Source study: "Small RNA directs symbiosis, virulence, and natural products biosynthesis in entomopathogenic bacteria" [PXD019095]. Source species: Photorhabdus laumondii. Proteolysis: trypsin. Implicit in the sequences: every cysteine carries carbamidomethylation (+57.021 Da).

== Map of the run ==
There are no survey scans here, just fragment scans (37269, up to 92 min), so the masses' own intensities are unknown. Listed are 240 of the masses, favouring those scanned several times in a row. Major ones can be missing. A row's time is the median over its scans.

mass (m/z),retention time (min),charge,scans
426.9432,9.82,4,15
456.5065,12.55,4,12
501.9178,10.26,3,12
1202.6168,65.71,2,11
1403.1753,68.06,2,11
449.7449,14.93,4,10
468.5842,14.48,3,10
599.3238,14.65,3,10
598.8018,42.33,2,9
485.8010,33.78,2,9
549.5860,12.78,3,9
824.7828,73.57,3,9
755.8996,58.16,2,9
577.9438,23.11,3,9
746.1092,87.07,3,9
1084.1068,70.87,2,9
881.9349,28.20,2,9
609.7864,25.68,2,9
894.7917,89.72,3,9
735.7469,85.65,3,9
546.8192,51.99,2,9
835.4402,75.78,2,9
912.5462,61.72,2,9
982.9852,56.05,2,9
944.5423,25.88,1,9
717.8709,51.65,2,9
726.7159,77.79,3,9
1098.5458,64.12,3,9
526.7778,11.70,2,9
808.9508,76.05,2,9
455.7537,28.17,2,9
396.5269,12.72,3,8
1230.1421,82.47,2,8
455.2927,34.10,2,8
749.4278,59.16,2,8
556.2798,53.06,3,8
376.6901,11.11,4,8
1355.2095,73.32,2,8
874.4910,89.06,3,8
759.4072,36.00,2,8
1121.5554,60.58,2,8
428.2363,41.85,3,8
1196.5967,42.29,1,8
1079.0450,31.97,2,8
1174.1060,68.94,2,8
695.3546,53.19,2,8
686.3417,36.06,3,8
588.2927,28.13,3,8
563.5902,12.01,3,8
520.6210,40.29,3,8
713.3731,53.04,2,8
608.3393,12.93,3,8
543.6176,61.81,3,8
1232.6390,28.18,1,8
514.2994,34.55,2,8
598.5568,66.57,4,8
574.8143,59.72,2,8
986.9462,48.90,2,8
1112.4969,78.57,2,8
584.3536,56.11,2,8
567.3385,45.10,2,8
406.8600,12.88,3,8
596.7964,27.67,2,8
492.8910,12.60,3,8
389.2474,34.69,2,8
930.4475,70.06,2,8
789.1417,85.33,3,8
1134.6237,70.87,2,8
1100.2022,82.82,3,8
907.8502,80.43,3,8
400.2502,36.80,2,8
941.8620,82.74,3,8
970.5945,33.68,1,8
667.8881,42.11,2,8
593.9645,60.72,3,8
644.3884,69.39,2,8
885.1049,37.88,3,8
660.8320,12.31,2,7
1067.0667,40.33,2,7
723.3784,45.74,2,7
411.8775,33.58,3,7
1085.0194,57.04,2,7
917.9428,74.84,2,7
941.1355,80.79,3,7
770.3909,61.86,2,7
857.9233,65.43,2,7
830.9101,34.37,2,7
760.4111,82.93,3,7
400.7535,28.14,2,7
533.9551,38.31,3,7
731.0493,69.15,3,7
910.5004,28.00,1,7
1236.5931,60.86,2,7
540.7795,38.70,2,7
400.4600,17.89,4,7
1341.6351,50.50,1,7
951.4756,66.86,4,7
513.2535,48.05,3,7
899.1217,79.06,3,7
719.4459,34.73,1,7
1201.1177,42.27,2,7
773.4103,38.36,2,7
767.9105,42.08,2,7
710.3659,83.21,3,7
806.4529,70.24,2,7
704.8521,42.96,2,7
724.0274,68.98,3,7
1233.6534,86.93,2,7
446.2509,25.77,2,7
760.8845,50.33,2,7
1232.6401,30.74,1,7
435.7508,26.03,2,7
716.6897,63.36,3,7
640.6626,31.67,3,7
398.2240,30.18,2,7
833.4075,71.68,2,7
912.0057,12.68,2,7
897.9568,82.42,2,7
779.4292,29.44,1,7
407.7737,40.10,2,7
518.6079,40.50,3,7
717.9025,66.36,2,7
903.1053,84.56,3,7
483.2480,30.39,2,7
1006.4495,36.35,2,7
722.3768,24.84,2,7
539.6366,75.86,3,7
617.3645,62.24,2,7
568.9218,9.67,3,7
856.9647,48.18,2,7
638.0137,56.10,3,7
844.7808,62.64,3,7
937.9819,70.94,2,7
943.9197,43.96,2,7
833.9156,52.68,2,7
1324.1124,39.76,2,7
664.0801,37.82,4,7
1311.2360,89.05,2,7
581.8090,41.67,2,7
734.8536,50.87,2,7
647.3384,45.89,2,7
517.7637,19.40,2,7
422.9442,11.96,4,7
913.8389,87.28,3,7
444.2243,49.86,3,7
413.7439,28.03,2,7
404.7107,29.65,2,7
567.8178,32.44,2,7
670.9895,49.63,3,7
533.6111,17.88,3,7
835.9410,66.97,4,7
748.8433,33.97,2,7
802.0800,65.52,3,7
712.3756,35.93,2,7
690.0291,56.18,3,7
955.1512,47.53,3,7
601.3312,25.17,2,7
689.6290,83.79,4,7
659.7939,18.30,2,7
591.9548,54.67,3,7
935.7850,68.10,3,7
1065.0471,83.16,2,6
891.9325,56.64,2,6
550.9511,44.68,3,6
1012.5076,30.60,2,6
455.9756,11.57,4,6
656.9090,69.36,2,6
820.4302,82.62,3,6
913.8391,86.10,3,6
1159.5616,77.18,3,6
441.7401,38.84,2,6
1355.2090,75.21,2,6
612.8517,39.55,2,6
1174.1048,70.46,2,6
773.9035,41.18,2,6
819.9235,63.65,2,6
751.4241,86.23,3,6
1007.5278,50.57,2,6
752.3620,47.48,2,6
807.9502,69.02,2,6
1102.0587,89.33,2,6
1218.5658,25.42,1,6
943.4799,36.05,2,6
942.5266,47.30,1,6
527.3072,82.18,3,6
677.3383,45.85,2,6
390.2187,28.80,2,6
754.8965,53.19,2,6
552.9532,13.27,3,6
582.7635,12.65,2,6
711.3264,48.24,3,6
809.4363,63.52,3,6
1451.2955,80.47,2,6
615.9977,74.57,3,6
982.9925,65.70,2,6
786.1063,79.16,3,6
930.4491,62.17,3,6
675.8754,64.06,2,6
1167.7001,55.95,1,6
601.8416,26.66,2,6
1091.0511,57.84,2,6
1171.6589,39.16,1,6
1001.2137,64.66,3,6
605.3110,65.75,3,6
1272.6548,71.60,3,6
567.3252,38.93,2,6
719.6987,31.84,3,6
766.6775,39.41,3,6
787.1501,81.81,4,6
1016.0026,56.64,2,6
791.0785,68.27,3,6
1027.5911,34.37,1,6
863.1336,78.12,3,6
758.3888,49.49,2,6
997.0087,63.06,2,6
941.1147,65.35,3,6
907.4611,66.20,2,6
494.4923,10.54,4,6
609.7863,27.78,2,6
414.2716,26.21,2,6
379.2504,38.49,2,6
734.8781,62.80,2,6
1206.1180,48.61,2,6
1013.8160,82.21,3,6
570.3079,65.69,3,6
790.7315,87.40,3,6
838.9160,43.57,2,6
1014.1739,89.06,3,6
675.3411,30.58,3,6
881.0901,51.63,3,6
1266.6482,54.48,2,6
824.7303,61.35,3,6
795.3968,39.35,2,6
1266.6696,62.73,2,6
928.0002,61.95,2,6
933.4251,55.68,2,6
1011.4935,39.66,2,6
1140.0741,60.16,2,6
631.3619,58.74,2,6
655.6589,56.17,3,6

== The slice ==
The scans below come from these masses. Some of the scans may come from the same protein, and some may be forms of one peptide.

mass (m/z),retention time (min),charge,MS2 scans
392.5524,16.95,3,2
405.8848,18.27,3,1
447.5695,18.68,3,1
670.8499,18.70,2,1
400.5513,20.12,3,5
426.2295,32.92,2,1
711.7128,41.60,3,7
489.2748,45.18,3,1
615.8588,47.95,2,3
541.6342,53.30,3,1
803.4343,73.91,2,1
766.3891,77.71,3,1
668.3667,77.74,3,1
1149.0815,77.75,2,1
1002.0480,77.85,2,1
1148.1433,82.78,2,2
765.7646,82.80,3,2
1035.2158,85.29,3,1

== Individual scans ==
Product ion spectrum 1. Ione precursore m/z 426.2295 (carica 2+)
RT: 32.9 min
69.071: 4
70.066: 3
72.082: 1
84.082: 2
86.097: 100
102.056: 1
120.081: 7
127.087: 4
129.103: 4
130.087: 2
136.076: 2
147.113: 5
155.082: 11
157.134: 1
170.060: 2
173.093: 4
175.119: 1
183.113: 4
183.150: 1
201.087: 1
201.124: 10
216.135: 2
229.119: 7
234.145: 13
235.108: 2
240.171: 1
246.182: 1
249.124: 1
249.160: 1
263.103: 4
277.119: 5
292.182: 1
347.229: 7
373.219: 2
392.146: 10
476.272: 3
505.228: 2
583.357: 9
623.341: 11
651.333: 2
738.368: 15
ID: IDFEISK, uncertain; else IDFELSK, uncertain
I/L variants: identical fragment masses.
Matched peaks for the first candidate: imm(K-NH3) (84.08), imm(L/I) (86.10), imm(E) (102.06), imm(F) (120.08), y1-H2O+ (129.10), y1-NH3+ (130.09), y1+ (147.11), a2+ (201.12), y2-H2O+ (216.14), b2+ (229.12), y2+ (234.15), DF-CO internal (235.11), FE-CO internal (249.12), DF internal (263.10), FE internal (277.12), y3+ (347.23), DFE internal (392.15), y4+ (476.27), b4+ (505.23), y5+ (623.34), y6+ (738.37)

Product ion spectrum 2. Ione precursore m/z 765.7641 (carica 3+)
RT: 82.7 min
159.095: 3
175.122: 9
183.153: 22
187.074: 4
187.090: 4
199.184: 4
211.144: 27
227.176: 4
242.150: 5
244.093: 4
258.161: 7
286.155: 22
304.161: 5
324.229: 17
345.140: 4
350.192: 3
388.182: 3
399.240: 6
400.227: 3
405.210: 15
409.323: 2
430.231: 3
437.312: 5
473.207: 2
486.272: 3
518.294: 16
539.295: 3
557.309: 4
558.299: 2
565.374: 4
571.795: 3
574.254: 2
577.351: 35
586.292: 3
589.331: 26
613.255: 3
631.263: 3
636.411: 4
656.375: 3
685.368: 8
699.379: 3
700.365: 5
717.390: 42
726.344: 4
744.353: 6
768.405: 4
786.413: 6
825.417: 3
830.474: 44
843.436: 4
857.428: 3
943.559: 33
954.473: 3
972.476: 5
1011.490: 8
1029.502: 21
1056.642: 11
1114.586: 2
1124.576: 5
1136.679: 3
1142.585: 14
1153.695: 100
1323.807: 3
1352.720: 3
ID: VWLSAQTGEGIPLLLQALTER, secure
Matched peaks: IP-CO internal (183.15), GE internal (187.07), LL-CO internal (199.18), IP internal (211.14), LL internal (227.18), LQ internal (242.15), GEG internal (244.09), a2+ (258.16), b2+ (286.16), y2+ (304.16), IPL internal (324.23), TGEG internal (345.14), y6-H2O++ (350.19), y3-NH3+ (388.18), b3+ (399.24), y3+ (405.21), IPLL internal (437.31), b4+ (486.27), y4+ (518.29), b5-H2O+ (539.30), b5+ (557.31), PLLLQ internal (565.37), y10++ (577.35), y5+ (589.33), PLLLQA internal (636.41), b6+ (685.37), y6-H2O+ (699.38), y6-NH3+ (700.37), y6+ (717.39), b7-H2O+ (768.41), b7+ (786.41), y7+ (830.47), b8+ (843.44), y8+ (943.56), b9-H2O+ (954.47), b9+ (972.48), b10-H2O+ (1011.49), b10+ (1029.50), y9+ (1056.64), a11+ (1114.59), b11-H2O+ (1124.58), y10-NH3+ (1136.68), b11+ (1142.59), y10+ (1153.70), y12+ (1323.81), b13+ (1352.72)

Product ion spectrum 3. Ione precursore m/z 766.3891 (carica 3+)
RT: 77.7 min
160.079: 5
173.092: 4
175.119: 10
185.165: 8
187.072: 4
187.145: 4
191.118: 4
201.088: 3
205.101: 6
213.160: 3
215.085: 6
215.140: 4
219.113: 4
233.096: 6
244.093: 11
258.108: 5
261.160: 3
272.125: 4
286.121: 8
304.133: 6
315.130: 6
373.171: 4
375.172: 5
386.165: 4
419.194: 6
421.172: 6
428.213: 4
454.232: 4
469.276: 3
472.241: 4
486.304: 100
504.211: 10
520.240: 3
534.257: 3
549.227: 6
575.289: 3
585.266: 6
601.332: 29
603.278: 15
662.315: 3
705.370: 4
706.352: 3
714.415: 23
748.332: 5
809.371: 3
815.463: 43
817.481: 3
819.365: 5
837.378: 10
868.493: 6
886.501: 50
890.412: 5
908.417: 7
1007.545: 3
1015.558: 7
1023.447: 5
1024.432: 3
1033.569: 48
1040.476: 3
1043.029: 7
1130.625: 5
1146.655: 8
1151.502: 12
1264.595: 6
ID: MTAAEVYAADQLFATLDPTLR, secure
Matched peaks: TA internal (173.09), y1+ (175.12), AD internal (187.07), TL-CO internal (187.15), FA-CO internal (191.12), AE internal (201.09), a2+ (205.10), b2-H2O+ (215.09), TL internal (215.14), FA internal (219.11), b2+ (233.10), DQ internal (244.09), AAD internal (258.11), LF internal (261.16), AAE internal (272.13), b3-H2O+ (286.12), b3+ (304.13), ADQ internal (315.13), TAAE internal (373.17), b4+ (375.17), AADQ internal (386.17), YAAD internal (421.17), ADQL internal (428.21), y4-NH3+ (469.28), y4+ (486.30), b5+ (504.21), a6+ (575.29), b6-H2O+ (585.27), y5+ (601.33), b6+ (603.28), y6+ (714.42), b7-H2O+ (748.33), y7+ (815.46), b8-H2O+ (819.37), b8+ (837.38), y8-H2O+ (868.49), y8+ (886.50), b9-H2O+ (890.41), b9+ (908.42), y9-H2O+ (1015.56), b10+ (1023.45), y9+ (1033.57), y10+ (1146.66), b11+ (1151.50), b12+ (1264.60)

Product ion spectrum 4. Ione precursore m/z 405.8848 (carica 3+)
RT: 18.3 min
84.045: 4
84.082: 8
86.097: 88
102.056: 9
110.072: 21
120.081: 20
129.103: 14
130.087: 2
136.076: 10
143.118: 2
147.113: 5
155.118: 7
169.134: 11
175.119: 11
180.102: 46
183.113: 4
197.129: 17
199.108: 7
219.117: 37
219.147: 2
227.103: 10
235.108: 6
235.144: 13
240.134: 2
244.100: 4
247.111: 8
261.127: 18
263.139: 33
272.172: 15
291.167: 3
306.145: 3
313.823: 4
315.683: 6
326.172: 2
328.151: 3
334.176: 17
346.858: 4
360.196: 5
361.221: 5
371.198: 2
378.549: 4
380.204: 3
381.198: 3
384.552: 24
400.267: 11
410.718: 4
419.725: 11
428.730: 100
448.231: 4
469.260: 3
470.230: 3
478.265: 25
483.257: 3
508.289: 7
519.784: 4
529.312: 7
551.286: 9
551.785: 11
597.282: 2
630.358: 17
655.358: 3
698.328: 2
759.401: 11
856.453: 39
ID: LM(+15.99)VPETEKPR, secure
Matched peaks: imm(E-H2O) (84.05), imm(K-NH3) (84.08), imm(L/I) (86.10), imm(E) (102.06), y1+ (175.12), b2-CH4SO+ (197.13), PE-CO internal (199.11), M(+15.99)V-CO internal (219.12), PE internal (227.10), M(+15.99)V internal (247.11), b2+ (261.13), y2+ (272.17), y5++ (315.68), VPE internal (326.17), PET internal (328.15), b3+ (360.20), y6-H2O++ (371.20), y6++ (380.20), precursor-CH4SO+++ (384.55), y3+ (400.27), y7-H2O++ (419.73), y7++ (428.73), y8-H2O++ (469.26), y8++ (478.27), y9-CH4SO++ (519.78), y4+ (529.31), y9++ (551.79), y5+ (630.36), y6+ (759.40), y7+ (856.45)

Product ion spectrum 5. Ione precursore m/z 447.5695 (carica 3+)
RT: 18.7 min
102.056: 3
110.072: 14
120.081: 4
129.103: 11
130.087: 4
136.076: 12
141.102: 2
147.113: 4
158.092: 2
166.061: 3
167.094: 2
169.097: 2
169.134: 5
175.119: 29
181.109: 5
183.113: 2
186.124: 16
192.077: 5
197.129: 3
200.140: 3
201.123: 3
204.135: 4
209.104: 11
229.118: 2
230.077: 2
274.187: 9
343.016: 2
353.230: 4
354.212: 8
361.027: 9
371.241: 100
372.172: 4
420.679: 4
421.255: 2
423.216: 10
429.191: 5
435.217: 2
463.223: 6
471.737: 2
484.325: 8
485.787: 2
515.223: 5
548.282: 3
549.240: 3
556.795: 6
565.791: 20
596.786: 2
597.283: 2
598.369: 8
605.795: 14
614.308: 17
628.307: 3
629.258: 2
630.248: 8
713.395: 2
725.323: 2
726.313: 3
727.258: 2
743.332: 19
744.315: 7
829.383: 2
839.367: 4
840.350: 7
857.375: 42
ID: IDRNEDNLPVR, secure
Matched peaks: imm(E) (102.06), y1-NH3+ (158.09), PV-CO internal (169.13), y1+ (175.12), y3++ (186.12), PV internal (197.13), a2+ (201.12), b2+ (229.12), DN internal (230.08), y2+ (274.19), y3-H2O+ (353.23), y3-NH3+ (354.21), y3+ (371.24), b6++ (372.17), b7-NH3++ (420.68), b7++ (429.19), y4+ (484.33), DRNE internal (515.22), y9-NH3++ (548.28), y9++ (556.80), y5+ (598.37), y10-NH3++ (605.80), y10++ (614.31), b5+ (628.31), y6+ (713.40), b6-H2O+ (725.32), b6-NH3+ (726.31), b6+ (743.33), a7+ (829.38), b7-H2O+ (839.37), b7-NH3+ (840.35), b7+ (857.38)

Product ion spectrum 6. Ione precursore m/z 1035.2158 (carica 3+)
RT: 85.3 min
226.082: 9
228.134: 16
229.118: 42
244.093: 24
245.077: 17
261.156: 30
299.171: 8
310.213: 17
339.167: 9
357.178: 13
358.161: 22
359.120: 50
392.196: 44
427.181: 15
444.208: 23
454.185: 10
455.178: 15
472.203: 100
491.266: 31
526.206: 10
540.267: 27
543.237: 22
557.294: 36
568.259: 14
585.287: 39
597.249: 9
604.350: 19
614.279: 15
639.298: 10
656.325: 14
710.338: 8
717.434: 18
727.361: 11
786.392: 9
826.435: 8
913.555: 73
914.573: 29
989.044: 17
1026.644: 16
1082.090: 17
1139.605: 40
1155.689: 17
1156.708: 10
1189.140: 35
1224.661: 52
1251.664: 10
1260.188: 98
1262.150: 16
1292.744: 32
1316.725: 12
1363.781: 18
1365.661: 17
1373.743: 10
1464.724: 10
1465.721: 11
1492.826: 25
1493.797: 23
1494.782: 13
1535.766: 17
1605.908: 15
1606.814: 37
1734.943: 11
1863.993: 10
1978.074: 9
ID: IDENIAAVDSVLEEIEAHEIPVLLVMNK, secure
Matched peaks: EN-H2O internal (226.08), NI internal (228.13), b2+ (229.12), EN internal (244.09), DE internal (245.08), y2+ (261.16), NIA internal (299.17), IPV internal (310.21), ENI-H2O internal (339.17), ENI internal (357.18), b3+ (358.16), DEN internal (359.12), y3+ (392.20), a4+ (444.21), b4-NH3+ (455.18), b4+ (472.20), y4+ (491.27), a5+ (557.29), b5-NH3+ (568.26), b5+ (585.29), y5+ (604.35), b6-NH3+ (639.30), b6+ (656.33), b7-NH3+ (710.34), y6+ (717.43), b7+ (727.36), b8+ (826.44), y8+ (913.56), y8+ isotope (914.57), y17++ (989.04), y9+ (1026.64), y19++ (1082.09), y20++ (1139.61), y10+ (1155.69), y10+ isotope (1156.71), y21++ (1189.14), y22++ (1224.66), y23-NH3++ (1251.66), y23++ (1260.19), y11+ (1292.74), y24++ (1316.73), y12+ (1363.78), y25++ (1373.74), y13+ (1492.83), y14+ (1605.91), y15+ (1734.94), y16+ (1863.99)

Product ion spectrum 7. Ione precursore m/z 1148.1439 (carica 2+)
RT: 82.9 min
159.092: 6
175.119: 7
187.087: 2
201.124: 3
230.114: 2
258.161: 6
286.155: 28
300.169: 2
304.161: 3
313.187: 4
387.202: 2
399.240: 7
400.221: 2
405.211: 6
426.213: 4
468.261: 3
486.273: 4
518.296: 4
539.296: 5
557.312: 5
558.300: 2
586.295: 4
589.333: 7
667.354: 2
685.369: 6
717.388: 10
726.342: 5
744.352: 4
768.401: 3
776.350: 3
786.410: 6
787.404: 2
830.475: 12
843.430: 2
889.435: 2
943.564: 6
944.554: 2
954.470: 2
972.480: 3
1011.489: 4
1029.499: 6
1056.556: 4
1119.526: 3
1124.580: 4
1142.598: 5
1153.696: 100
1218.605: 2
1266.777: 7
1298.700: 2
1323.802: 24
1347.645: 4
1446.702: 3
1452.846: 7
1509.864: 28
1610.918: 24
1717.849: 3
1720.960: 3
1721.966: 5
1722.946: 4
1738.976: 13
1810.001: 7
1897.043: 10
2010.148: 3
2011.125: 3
Same neutral mass as scan 2, at another charge and at about the same time. Shared peaks include that scan's y3+, y4+, y5+, y6+, y7+, y8+, y10+ and y12+.
ID: VWLSAQTGEGIPLLLQALTER, secure
Matched peaks: imm(W) (159.09), y1+ (175.12), LS internal (201.12), QT internal (230.11), a2+ (258.16), b2+ (286.16), WL internal (300.17), y2+ (304.16), LQA internal (313.19), y3-H2O+ (387.20), b3+ (399.24), LSAQ internal (400.22), y3+ (405.21), b4-H2O+ (468.26), b4+ (486.27), y4+ (518.30), b5-H2O+ (539.30), b5+ (557.31), y5+ (589.33), b6-H2O+ (667.35), b6+ (685.37), y6+ (717.39), b7-H2O+ (768.40), b7+ (786.41), b7+ isotope (787.40), y7+ (830.48), b8+ (843.43), y8+ (943.56), y8+ isotope (944.55), b9-H2O+ (954.47), b9+ (972.48), b10-H2O+ (1011.49), b10+ (1029.50), b11-H2O+ (1124.58), b11+ (1142.60), y10+ (1153.70), y11+ (1266.78), y12+ (1323.80), y13+ (1452.85), y14+ (1509.86), y15+ (1610.92), y16-H2O+ (1720.96), y16-NH3+ (1721.97), y16-NH3+ isotope (1722.95), y16+ (1738.98), y17+ (1810.00), y18+ (1897.04), y19+ (2010.15), y19+ isotope (2011.13)

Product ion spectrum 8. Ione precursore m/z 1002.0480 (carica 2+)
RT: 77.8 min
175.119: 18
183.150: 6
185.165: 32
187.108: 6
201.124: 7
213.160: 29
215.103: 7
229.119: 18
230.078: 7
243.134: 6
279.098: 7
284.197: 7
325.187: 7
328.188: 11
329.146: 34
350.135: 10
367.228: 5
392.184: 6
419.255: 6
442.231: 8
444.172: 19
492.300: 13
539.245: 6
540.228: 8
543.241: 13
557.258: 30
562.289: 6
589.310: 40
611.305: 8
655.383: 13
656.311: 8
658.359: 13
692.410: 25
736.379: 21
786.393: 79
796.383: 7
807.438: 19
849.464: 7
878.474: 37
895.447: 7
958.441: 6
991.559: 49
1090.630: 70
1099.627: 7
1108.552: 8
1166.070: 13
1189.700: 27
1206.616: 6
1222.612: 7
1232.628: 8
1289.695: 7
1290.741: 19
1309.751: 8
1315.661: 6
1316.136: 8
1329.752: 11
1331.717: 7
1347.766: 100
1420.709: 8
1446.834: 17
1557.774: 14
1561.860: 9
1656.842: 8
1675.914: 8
ID: IDVNDVGTVVLADTVGFIR, secure
Matched peaks: y1+ (175.12), VL-CO internal (185.17), DV-CO internal (187.11), a2+ (201.12), VL internal (213.16), DV internal (215.10), b2+ (229.12), ND internal (230.08), VLA internal (284.20), b3+ (328.19), DVN internal (329.15), b4+ (442.23), DVND internal (444.17), b5-H2O+ (539.25), b5-NH3+ (540.23), b5+ (557.26), y6+ (692.41), b8-H2O+ (796.38), y7+ (807.44), y8+ (878.47), b9-H2O+ (895.45), y9+ (991.56), y10+ (1090.63), y11+ (1189.70), y12+ (1290.74), y13-H2O+ (1329.75), y13+ (1347.77), y14+ (1446.83), y15+ (1561.86), y16+ (1675.91)

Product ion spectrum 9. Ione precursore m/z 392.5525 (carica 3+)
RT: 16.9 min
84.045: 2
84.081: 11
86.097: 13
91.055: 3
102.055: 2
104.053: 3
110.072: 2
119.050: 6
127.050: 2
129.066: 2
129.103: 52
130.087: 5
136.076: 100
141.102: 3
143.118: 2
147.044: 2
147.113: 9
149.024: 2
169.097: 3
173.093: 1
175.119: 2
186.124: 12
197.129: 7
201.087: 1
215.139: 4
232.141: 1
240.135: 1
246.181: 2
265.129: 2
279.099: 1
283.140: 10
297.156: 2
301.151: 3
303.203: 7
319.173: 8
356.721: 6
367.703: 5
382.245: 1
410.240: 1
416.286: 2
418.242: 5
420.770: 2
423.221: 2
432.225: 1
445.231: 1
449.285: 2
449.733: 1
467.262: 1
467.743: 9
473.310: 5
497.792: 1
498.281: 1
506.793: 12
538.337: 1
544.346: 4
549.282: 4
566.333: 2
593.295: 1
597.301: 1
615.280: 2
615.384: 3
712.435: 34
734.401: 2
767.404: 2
ID: no confident match

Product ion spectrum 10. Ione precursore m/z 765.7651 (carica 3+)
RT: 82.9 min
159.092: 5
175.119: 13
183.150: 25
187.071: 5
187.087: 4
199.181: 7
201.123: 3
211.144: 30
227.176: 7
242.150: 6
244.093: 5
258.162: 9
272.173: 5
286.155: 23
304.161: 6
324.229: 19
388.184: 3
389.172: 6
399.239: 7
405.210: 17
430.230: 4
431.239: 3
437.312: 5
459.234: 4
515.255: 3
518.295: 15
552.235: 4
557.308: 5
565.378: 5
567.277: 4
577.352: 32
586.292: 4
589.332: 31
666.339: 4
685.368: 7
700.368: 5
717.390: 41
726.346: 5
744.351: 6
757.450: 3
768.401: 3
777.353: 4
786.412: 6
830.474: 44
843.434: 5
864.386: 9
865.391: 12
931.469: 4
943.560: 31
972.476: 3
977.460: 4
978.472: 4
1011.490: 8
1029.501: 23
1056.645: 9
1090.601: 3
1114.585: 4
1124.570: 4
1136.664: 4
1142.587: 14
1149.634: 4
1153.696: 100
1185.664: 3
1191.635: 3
Same neutral mass as scan 7, in a different charge state and at about the same time. Shared peaks include that scan's y2+, y3+, y4+, y5+, y6+, y7+, y8+ and y10+.
ID: VWLSAQTGEGIPLLLQALTER, secure
Matched peaks: imm(W) (159.09), y1+ (175.12), IP-CO internal (183.15), GE internal (187.07), LL-CO internal (199.18), LS internal (201.12), IP internal (211.14), LL internal (227.18), LQ internal (242.15), GEG internal (244.09), a2+ (258.16), b2+ (286.16), y2+ (304.16), IPL internal (324.23), y3-NH3+ (388.18), b3+ (399.24), y3+ (405.21), IPLL internal (437.31), y4+ (518.30), b5+ (557.31), PLLLQ internal (565.38), y10++ (577.35), y5+ (589.33), b6+ (685.37), y6-NH3+ (700.37), y6+ (717.39), b7-H2O+ (768.40), b7+ (786.41), y7+ (830.47), b8+ (843.43), y8+ (943.56), b9+ (972.48), b10-H2O+ (1011.49), b10+ (1029.50), y9+ (1056.65), a11+ (1114.59), b11-H2O+ (1124.57), y10-NH3+ (1136.66), b11+ (1142.59), y10+ (1153.70)

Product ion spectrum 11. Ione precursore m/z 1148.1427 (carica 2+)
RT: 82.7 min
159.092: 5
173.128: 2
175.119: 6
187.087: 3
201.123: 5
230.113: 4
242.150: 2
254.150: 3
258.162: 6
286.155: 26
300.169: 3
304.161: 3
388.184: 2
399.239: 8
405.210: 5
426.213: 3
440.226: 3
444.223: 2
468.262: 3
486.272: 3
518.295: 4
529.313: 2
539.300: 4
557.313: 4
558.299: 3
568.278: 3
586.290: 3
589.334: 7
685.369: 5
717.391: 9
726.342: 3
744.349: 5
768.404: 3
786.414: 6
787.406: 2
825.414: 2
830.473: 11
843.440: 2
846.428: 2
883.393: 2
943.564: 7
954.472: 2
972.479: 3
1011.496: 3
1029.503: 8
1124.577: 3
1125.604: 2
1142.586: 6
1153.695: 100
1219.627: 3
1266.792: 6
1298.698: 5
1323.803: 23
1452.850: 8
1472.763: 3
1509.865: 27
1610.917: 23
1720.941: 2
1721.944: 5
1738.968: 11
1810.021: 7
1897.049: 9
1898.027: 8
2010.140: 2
The same neutral mass as scan 2, at another charge and at about the same time. Recurring here: that scan's y3+, y4+, y5+, y6+, y7+, y8+, y10+ and y12+.
ID: VWLSAQTGEGIPLLLQALTER, secure
Matched peaks: imm(W) (159.09), LS-CO internal (173.13), y1+ (175.12), LS internal (201.12), QT internal (230.11), LQ internal (242.15), a2+ (258.16), b2+ (286.16), WL internal (300.17), y2+ (304.16), y3-NH3+ (388.18), b3+ (399.24), y3+ (405.21), b4-H2O+ (468.26), b4+ (486.27), y4+ (518.30), a5+ (529.31), b5-H2O+ (539.30), b5+ (557.31), y5+ (589.33), b6+ (685.37), y6+ (717.39), b7-H2O+ (768.40), b7+ (786.41), b7+ isotope (787.41), y7+ (830.47), b8+ (843.44), y8+ (943.56), b9-H2O+ (954.47), b9+ (972.48), b10-H2O+ (1011.50), b10+ (1029.50), b11-H2O+ (1124.58), b11+ (1142.59), y10+ (1153.70), y11+ (1266.79), y12+ (1323.80), y13+ (1452.85), y14+ (1509.87), y15+ (1610.92), y16-NH3+ (1721.94), y16+ (1738.97), y17+ (1810.02), y18+ (1897.05), y18+ isotope (1898.03), y19+ (2010.14)

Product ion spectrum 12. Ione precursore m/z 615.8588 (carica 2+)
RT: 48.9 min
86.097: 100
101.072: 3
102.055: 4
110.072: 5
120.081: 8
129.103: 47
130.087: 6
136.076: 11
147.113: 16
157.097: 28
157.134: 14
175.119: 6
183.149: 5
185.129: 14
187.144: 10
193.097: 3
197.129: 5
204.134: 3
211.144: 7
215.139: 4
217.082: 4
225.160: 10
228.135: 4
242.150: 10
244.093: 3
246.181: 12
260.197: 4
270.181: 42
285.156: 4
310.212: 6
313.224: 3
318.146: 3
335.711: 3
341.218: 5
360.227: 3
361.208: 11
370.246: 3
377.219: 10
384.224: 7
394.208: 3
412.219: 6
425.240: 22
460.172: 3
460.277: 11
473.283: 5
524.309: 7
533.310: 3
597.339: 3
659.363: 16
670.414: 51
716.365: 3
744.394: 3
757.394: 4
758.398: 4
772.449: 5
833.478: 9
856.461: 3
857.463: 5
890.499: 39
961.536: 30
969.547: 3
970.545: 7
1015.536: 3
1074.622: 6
ID: RINM(+15.99)AVRNIK, secure
Matched peaks: imm(L/I) (86.10), y1-H2O+ (129.10), y1-NH3+ (130.09), y1+ (147.11), y2+ (260.20), M(+15.99)AV internal (318.15), b3+ (384.22), b7+ (857.46), y8+ (961.54), y9+ (1074.62)

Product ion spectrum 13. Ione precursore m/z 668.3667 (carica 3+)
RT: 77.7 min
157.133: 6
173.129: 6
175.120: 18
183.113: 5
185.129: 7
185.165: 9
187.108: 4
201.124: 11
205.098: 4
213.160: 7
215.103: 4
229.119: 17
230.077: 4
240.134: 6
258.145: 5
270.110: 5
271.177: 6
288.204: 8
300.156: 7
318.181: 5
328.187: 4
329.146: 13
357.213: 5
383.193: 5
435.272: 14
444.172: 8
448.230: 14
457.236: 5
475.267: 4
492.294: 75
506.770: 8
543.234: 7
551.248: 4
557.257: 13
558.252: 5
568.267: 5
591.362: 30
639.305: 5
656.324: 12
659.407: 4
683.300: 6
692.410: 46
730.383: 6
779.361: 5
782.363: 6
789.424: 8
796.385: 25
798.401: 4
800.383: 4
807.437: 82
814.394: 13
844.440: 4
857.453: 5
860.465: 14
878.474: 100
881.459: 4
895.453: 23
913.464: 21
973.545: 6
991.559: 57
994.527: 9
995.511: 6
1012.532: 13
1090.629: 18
The same neutral mass as scan 8, at another charge and at about the same time. The peaks in common include that scan's b3+, b5+, y1+, y6+, y7+, y8+, y9+ and y10+.
ID: IDVNDVGTVVLADTVGFIR, secure
Matched peaks: LA-CO internal (157.13), y1+ (175.12), LA internal (185.13), VL-CO internal (185.17), DV-CO internal (187.11), a2+ (201.12), GF internal (205.10), VL internal (213.16), DV internal (215.10), b2+ (229.12), ND internal (230.08), VGT-H2O internal (240.13), VGT internal (258.15), y2-NH3+ (271.18), y2+ (288.20), LAD internal (300.16), GFI internal (318.18), b3+ (328.19), DVN internal (329.15), VGTV internal (357.21), y3+ (435.27), DVND internal (444.17), y4-NH3+ (475.27), y4+ (492.29), b5+ (557.26), b5+ isotope (558.25), y5+ (591.36), b6-NH3+ (639.31), b6+ (656.32), y6+ (692.41), y7-H2O+ (789.42), b8-H2O+ (796.39), y7+ (807.44), b8+ (814.39), y8-H2O+ (860.47), y8+ (878.47), b9-H2O+ (895.45), b9+ (913.46), y9-H2O+ (973.55), y9+ (991.56), b10-H2O+ (994.53), b10-NH3+ (995.51), b10+ (1012.53), y10+ (1090.63)

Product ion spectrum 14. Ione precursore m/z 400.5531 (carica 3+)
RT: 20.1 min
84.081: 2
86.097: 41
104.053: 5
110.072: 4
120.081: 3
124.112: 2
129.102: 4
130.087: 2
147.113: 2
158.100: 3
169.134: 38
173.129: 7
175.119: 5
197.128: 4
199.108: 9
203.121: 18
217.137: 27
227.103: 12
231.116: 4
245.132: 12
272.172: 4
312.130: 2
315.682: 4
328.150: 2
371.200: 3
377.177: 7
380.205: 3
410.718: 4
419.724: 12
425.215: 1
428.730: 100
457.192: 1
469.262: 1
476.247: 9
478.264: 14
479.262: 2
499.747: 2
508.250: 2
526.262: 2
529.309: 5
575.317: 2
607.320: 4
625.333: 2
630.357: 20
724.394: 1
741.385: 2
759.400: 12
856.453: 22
Against scan 4, the neutral mass is about 16.00 Da lighter. Shared peaks include that scan's y4+, y5+, y5++, y6+, y6++, y7+, y7++ and y8++. Moved by the same mass: that scan's b2+ to 245.13.
ID: LMVPETEKPR, secure
Matched peaks: imm(K-NH3) (84.08), imm(L/I) (86.10), imm(M) (104.05), VP-CO internal (169.13), y1+ (175.12), VP internal (197.13), PE-CO internal (199.11), MV-CO internal (203.12), a2+ (217.14), PE internal (227.10), MV internal (231.12), b2+ (245.13), y2+ (272.17), y5++ (315.68), PET internal (328.15), y6-H2O++ (371.20), y6++ (380.21), y7-H2O++ (419.72), y7++ (428.73), PETE internal (457.19), y8-H2O++ (469.26), y8++ (478.26), y4+ (529.31), y5+ (630.36), y6-H2O+ (741.39), y6+ (759.40), y7+ (856.45)
Likely co-fragmented peptide: SSHITVVVSDR [z=3] - b3+ (312.13), y3+ (377.18), b4+ (425.22), y4+ (476.25), b5+ (526.26), y5+ (575.32), b6+ (625.33), b7+ (724.39)

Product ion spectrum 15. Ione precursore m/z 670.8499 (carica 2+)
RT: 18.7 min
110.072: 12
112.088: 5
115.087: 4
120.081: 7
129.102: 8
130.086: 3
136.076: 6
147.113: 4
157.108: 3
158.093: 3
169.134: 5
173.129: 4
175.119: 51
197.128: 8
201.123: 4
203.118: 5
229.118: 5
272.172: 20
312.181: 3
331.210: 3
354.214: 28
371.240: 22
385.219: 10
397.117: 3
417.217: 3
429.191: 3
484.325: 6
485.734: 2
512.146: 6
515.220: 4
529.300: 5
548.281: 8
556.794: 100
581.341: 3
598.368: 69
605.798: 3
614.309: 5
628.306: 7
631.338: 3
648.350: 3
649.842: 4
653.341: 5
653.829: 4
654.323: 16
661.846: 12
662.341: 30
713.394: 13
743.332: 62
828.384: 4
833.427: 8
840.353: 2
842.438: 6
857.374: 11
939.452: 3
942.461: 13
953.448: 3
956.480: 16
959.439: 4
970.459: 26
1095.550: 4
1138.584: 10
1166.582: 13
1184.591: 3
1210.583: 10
The same neutral mass as scan 5, in a different charge state and at about the same time. Recurring here: scan 5's b7++, y1+, y3+, y4+, y5+, y6+, y9++ and y10++.
ID: IDRNEDNLPVR, secure
Matched peaks: imm(R-NH3) (112.09), y1-H2O+ (157.11), y1-NH3+ (158.09), PV-CO internal (169.13), y1+ (175.12), PV internal (197.13), a2+ (201.12), b2+ (229.12), y3-NH3+ (354.21), y3+ (371.24), b3+ (385.22), b7++ (429.19), y4+ (484.33), b8++ (485.73), DRNE internal (515.22), y9-NH3++ (548.28), y9++ (556.79), y5-NH3+ (581.34), y5+ (598.37), y10-NH3++ (605.80), y10++ (614.31), b5+ (628.31), precursor-H2O++ (661.85), precursor-NH3++ (662.34), y6+ (713.39), b6+ (743.33), b7-NH3+ (840.35), y7+ (842.44), b7+ (857.37), y8-NH3+ (939.45), a8+ (942.46), y8+ (956.48), b8+ (970.46), y9-NH3+ (1095.55), a10+ (1138.58), b10+ (1166.58), y10-NH3+ (1210.58)

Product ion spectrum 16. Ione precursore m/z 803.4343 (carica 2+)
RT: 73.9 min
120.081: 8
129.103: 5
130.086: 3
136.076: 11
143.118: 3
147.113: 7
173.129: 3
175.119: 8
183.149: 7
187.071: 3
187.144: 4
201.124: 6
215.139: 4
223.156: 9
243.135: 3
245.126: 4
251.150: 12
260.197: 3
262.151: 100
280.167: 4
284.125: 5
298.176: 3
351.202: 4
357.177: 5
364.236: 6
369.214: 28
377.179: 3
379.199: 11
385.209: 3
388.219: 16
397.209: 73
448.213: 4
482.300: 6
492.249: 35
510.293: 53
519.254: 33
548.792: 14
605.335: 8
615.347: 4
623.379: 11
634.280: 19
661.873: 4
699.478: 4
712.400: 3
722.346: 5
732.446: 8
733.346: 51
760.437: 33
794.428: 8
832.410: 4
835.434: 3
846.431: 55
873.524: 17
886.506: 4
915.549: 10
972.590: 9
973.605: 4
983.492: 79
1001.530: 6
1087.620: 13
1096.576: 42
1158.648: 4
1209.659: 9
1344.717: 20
ID: (-17.03)-QATLLLHIVDAADSR, secure
Matched peaks: y1+ (175.12), DA internal (187.07), TL-CO internal (187.14), TL internal (215.14), LH-CO internal (223.16), y2-NH3+ (245.13), LH internal (251.15), y2+ (262.15), b3+ (284.13), VDAA internal (357.18), LLH internal (364.24), a4+ (369.21), y3+ (377.18), b4-H2O+ (379.20), b4+ (397.21), y4+ (448.21), a5+ (482.30), y9++ (492.25), b5+ (510.29), y5+ (519.25), y10++ (548.79), y11++ (605.34), b12++ (615.35), b6+ (623.38), y6+ (634.28), y12++ (661.87), y13++ (712.40), a7+ (732.45), y7+ (733.35), b7+ (760.44), precursor-H2O++ (794.43), y8+ (846.43), b8+ (873.52), b9+ (972.59), b9+ isotope (973.61), y9+ (983.49), b10+ (1087.62), y10+ (1096.58), b11+ (1158.65), y11+ (1209.66), b13+ (1344.72)

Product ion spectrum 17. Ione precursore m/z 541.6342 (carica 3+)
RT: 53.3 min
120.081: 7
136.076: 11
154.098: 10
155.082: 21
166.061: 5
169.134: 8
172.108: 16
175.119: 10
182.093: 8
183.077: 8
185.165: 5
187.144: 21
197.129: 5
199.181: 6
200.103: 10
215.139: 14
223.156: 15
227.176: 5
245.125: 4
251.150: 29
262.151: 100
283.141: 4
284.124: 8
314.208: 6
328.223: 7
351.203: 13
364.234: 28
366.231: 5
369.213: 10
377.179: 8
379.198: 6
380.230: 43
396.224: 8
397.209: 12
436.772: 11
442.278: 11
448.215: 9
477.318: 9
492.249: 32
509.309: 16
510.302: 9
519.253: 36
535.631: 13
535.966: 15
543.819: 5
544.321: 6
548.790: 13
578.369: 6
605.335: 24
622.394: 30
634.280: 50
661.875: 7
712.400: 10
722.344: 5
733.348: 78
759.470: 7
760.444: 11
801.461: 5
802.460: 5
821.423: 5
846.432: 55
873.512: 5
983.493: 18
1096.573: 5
Compared with scan 16, this peptide measures about 17.03 Da heavier. Recurring here: scan 16's y8+, y9+, y9++, y10+, y10++, y11++, y12++ and y13++.
ID: QATLLLHIVDAADSR, secure
Matched peaks: a2+ (172.11), y1+ (175.12), b2-H2O+ (182.09), b2-NH3+ (183.08), TL-CO internal (187.14), TL-H2O internal (197.13), LL-CO internal (199.18), b2+ (200.10), TL internal (215.14), LH-CO internal (223.16), LL internal (227.18), y2-NH3+ (245.13), LH internal (251.15), y2+ (262.15), b3-H2O+ (283.14), b3-NH3+ (284.12), TLL internal (328.22), LLH internal (364.23), y3+ (377.18), b7-H2O++ (380.23), b4-H2O+ (396.22), b4-NH3+ (397.21), b8-H2O++ (436.77), y4+ (448.22), LLLH internal (477.32), y9++ (492.25), b5-H2O+ (509.31), y5+ (519.25), precursor-H2O+++ (535.63), precursor-H2O+++ isotope (535.97), b10-H2O++ (543.82), b10-H2O++ isotope (544.32), y10++ (548.79), y11++ (605.34), b6-H2O+ (622.39), y6+ (634.28), y12++ (661.88), y13++ (712.40), y7+ (733.35), y8+ (846.43), y9+ (983.49), y10+ (1096.57)

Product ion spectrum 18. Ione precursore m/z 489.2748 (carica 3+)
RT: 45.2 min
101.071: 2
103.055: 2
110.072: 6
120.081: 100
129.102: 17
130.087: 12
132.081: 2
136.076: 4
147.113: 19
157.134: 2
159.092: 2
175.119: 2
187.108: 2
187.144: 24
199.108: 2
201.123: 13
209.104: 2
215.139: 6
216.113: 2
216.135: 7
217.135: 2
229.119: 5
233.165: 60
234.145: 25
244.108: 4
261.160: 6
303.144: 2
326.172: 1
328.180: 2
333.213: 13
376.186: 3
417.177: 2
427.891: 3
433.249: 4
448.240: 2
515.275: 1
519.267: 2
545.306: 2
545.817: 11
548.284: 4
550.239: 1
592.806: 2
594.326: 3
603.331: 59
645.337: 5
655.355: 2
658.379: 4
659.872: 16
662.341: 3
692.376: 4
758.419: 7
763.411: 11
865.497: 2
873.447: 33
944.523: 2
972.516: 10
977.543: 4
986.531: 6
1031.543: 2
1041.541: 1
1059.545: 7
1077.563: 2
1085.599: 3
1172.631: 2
ID: FIDIYRPIDVSK, secure
Matched peaks: imm(F) (120.08), y1-H2O+ (129.10), y1-NH3+ (130.09), imm(Y) (136.08), y1+ (147.11), VS internal (187.11), ID-CO internal (201.12), y4-NH3++ (216.11), y2-H2O+ (216.14), y2-H2O+ isotope (217.14), ID internal (229.12), a2+ (233.17), y2+ (234.15), b2+ (261.16), PID internal (326.17), y3+ (333.21), b3+ (376.19), y4+ (448.24), y9++ (545.82), DIYR internal (548.28), y10-H2O++ (594.33), y10++ (603.33), y6+ (658.38), y11++ (659.87), y8+ (977.54)

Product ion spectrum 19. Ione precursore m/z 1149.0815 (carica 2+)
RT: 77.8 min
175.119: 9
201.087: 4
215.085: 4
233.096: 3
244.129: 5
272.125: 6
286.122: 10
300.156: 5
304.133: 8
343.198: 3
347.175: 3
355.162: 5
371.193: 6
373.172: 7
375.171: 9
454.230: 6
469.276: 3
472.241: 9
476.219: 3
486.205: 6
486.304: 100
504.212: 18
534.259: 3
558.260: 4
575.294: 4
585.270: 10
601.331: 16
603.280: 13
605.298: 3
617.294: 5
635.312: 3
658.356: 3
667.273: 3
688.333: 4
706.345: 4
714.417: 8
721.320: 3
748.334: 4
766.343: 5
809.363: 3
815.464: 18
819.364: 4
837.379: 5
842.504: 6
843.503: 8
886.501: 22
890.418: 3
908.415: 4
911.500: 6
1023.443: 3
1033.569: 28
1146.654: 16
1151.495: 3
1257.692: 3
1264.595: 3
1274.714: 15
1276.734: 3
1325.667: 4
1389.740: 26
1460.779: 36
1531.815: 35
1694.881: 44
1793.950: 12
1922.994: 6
Same neutral mass as scan 3, at another charge and at about the same time. Recurring here: that scan's y1+, y4+, y5+, y6+, y7+, y8+, y9+ and y10+.
ID: MTAAEVYAADQLFATLDPTLR, secure
Matched peaks: y1+ (175.12), AE internal (201.09), b2-H2O+ (215.09), b2+ (233.10), TAA internal (244.13), AAE internal (272.13), b3-H2O+ (286.12), AEV internal (300.16), b3+ (304.13), a4+ (347.18), AAEV internal (371.19), TAAE internal (373.17), b4+ (375.17), y4-NH3+ (469.28), a5+ (476.22), b5-H2O+ (486.21), y4+ (486.30), b5+ (504.21), a6+ (575.29), b6-H2O+ (585.27), y5+ (601.33), b6+ (603.28), y6+ (714.42), b7-H2O+ (748.33), b7+ (766.34), y7+ (815.46), b8+ (837.38), y8+ (886.50), b9-H2O+ (890.42), b9+ (908.42), b10+ (1023.44), y9+ (1033.57), y10+ (1146.65), y11-NH3+ (1257.69), b12+ (1264.60), y11+ (1274.71), y12+ (1389.74), y13+ (1460.78), y14+ (1531.82), y15+ (1694.88), y16+ (1793.95), y17+ (1922.99)

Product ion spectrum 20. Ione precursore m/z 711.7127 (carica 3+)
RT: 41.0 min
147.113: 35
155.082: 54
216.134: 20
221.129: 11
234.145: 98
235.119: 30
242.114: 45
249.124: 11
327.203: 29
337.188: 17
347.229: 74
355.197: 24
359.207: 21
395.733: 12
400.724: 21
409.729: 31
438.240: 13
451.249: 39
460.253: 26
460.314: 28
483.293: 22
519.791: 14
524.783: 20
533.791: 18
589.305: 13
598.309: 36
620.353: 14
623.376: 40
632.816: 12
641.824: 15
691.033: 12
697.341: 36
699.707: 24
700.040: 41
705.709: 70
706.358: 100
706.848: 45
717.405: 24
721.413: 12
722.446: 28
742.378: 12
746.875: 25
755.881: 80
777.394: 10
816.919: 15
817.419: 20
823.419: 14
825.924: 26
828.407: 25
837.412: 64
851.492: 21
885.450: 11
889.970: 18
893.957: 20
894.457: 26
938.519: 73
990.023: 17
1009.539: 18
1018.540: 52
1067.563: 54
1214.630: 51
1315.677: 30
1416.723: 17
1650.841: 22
ID: no reliable match

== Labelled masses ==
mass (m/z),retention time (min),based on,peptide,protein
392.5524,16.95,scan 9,not assigned,-
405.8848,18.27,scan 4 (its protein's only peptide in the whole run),LM(+15.99)VPETEKPR,Nucleoside permease (A0A6L9JWS3) (rests on one peptide)
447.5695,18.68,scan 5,IDRNEDNLPVR,hflX
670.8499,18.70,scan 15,IDRNEDNLPVR,hflX
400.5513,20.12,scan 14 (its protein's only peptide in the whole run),LMVPETEKPR,Nucleoside permease (A0A6L9JWS3) (rests on one peptide)
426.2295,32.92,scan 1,IDFEISK (I or L uncertain),Photorhabdus luminescens subsp. laumondii TTO1 complete genome segment 3/17 (Q7N8T0)
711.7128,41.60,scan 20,not assigned,-
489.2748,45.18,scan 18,FIDIYRPIDVSK,Photorhabdus luminescens subsp. laumondii TTO1 complete genome segment 3/17 (Q7N8T0)
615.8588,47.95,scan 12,RINM(+15.99)AVRNIK,a variant or close relative of Photorhabdus luminescens subsp. laumondii TTO1 complete genome segment 3/17 (Q7N8T0)
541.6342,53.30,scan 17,QATLLLHIVDAADSR,hflX
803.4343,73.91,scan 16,(-17.03)-QATLLLHIVDAADSR,hflX
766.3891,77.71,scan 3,MTAAEVYAADQLFATLDPTLR,hflX
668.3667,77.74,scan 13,IDVNDVGTVVLADTVGFIR,hflX
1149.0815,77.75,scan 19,MTAAEVYAADQLFATLDPTLR,hflX
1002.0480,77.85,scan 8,IDVNDVGTVVLADTVGFIR,hflX
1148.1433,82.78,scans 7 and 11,VWLSAQTGEGIPLLLQALTER,hflX
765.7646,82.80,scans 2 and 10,VWLSAQTGEGIPLLLQALTER,hflX
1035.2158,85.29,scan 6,IDENIAAVDSVLEEIEAHEIPVLLVMNK,hflX

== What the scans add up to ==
- Scans 1, 12 and 18: 3 peptides of Photorhabdus luminescens subsp. laumondii TTO1 complete genome segment 3/17 (plu0637, Q7N8T0) or of its close relatives.
- Scans 2, 3, 5, 6, 7, 8, 10, 11, 13, 15, 16, 17 and 19: 6 peptides of GTPase HflX (hflX, A0A6L9JUR6). These scans cover residues 217-237, 239-257, 276-318 and 329-360 of its 426 residues.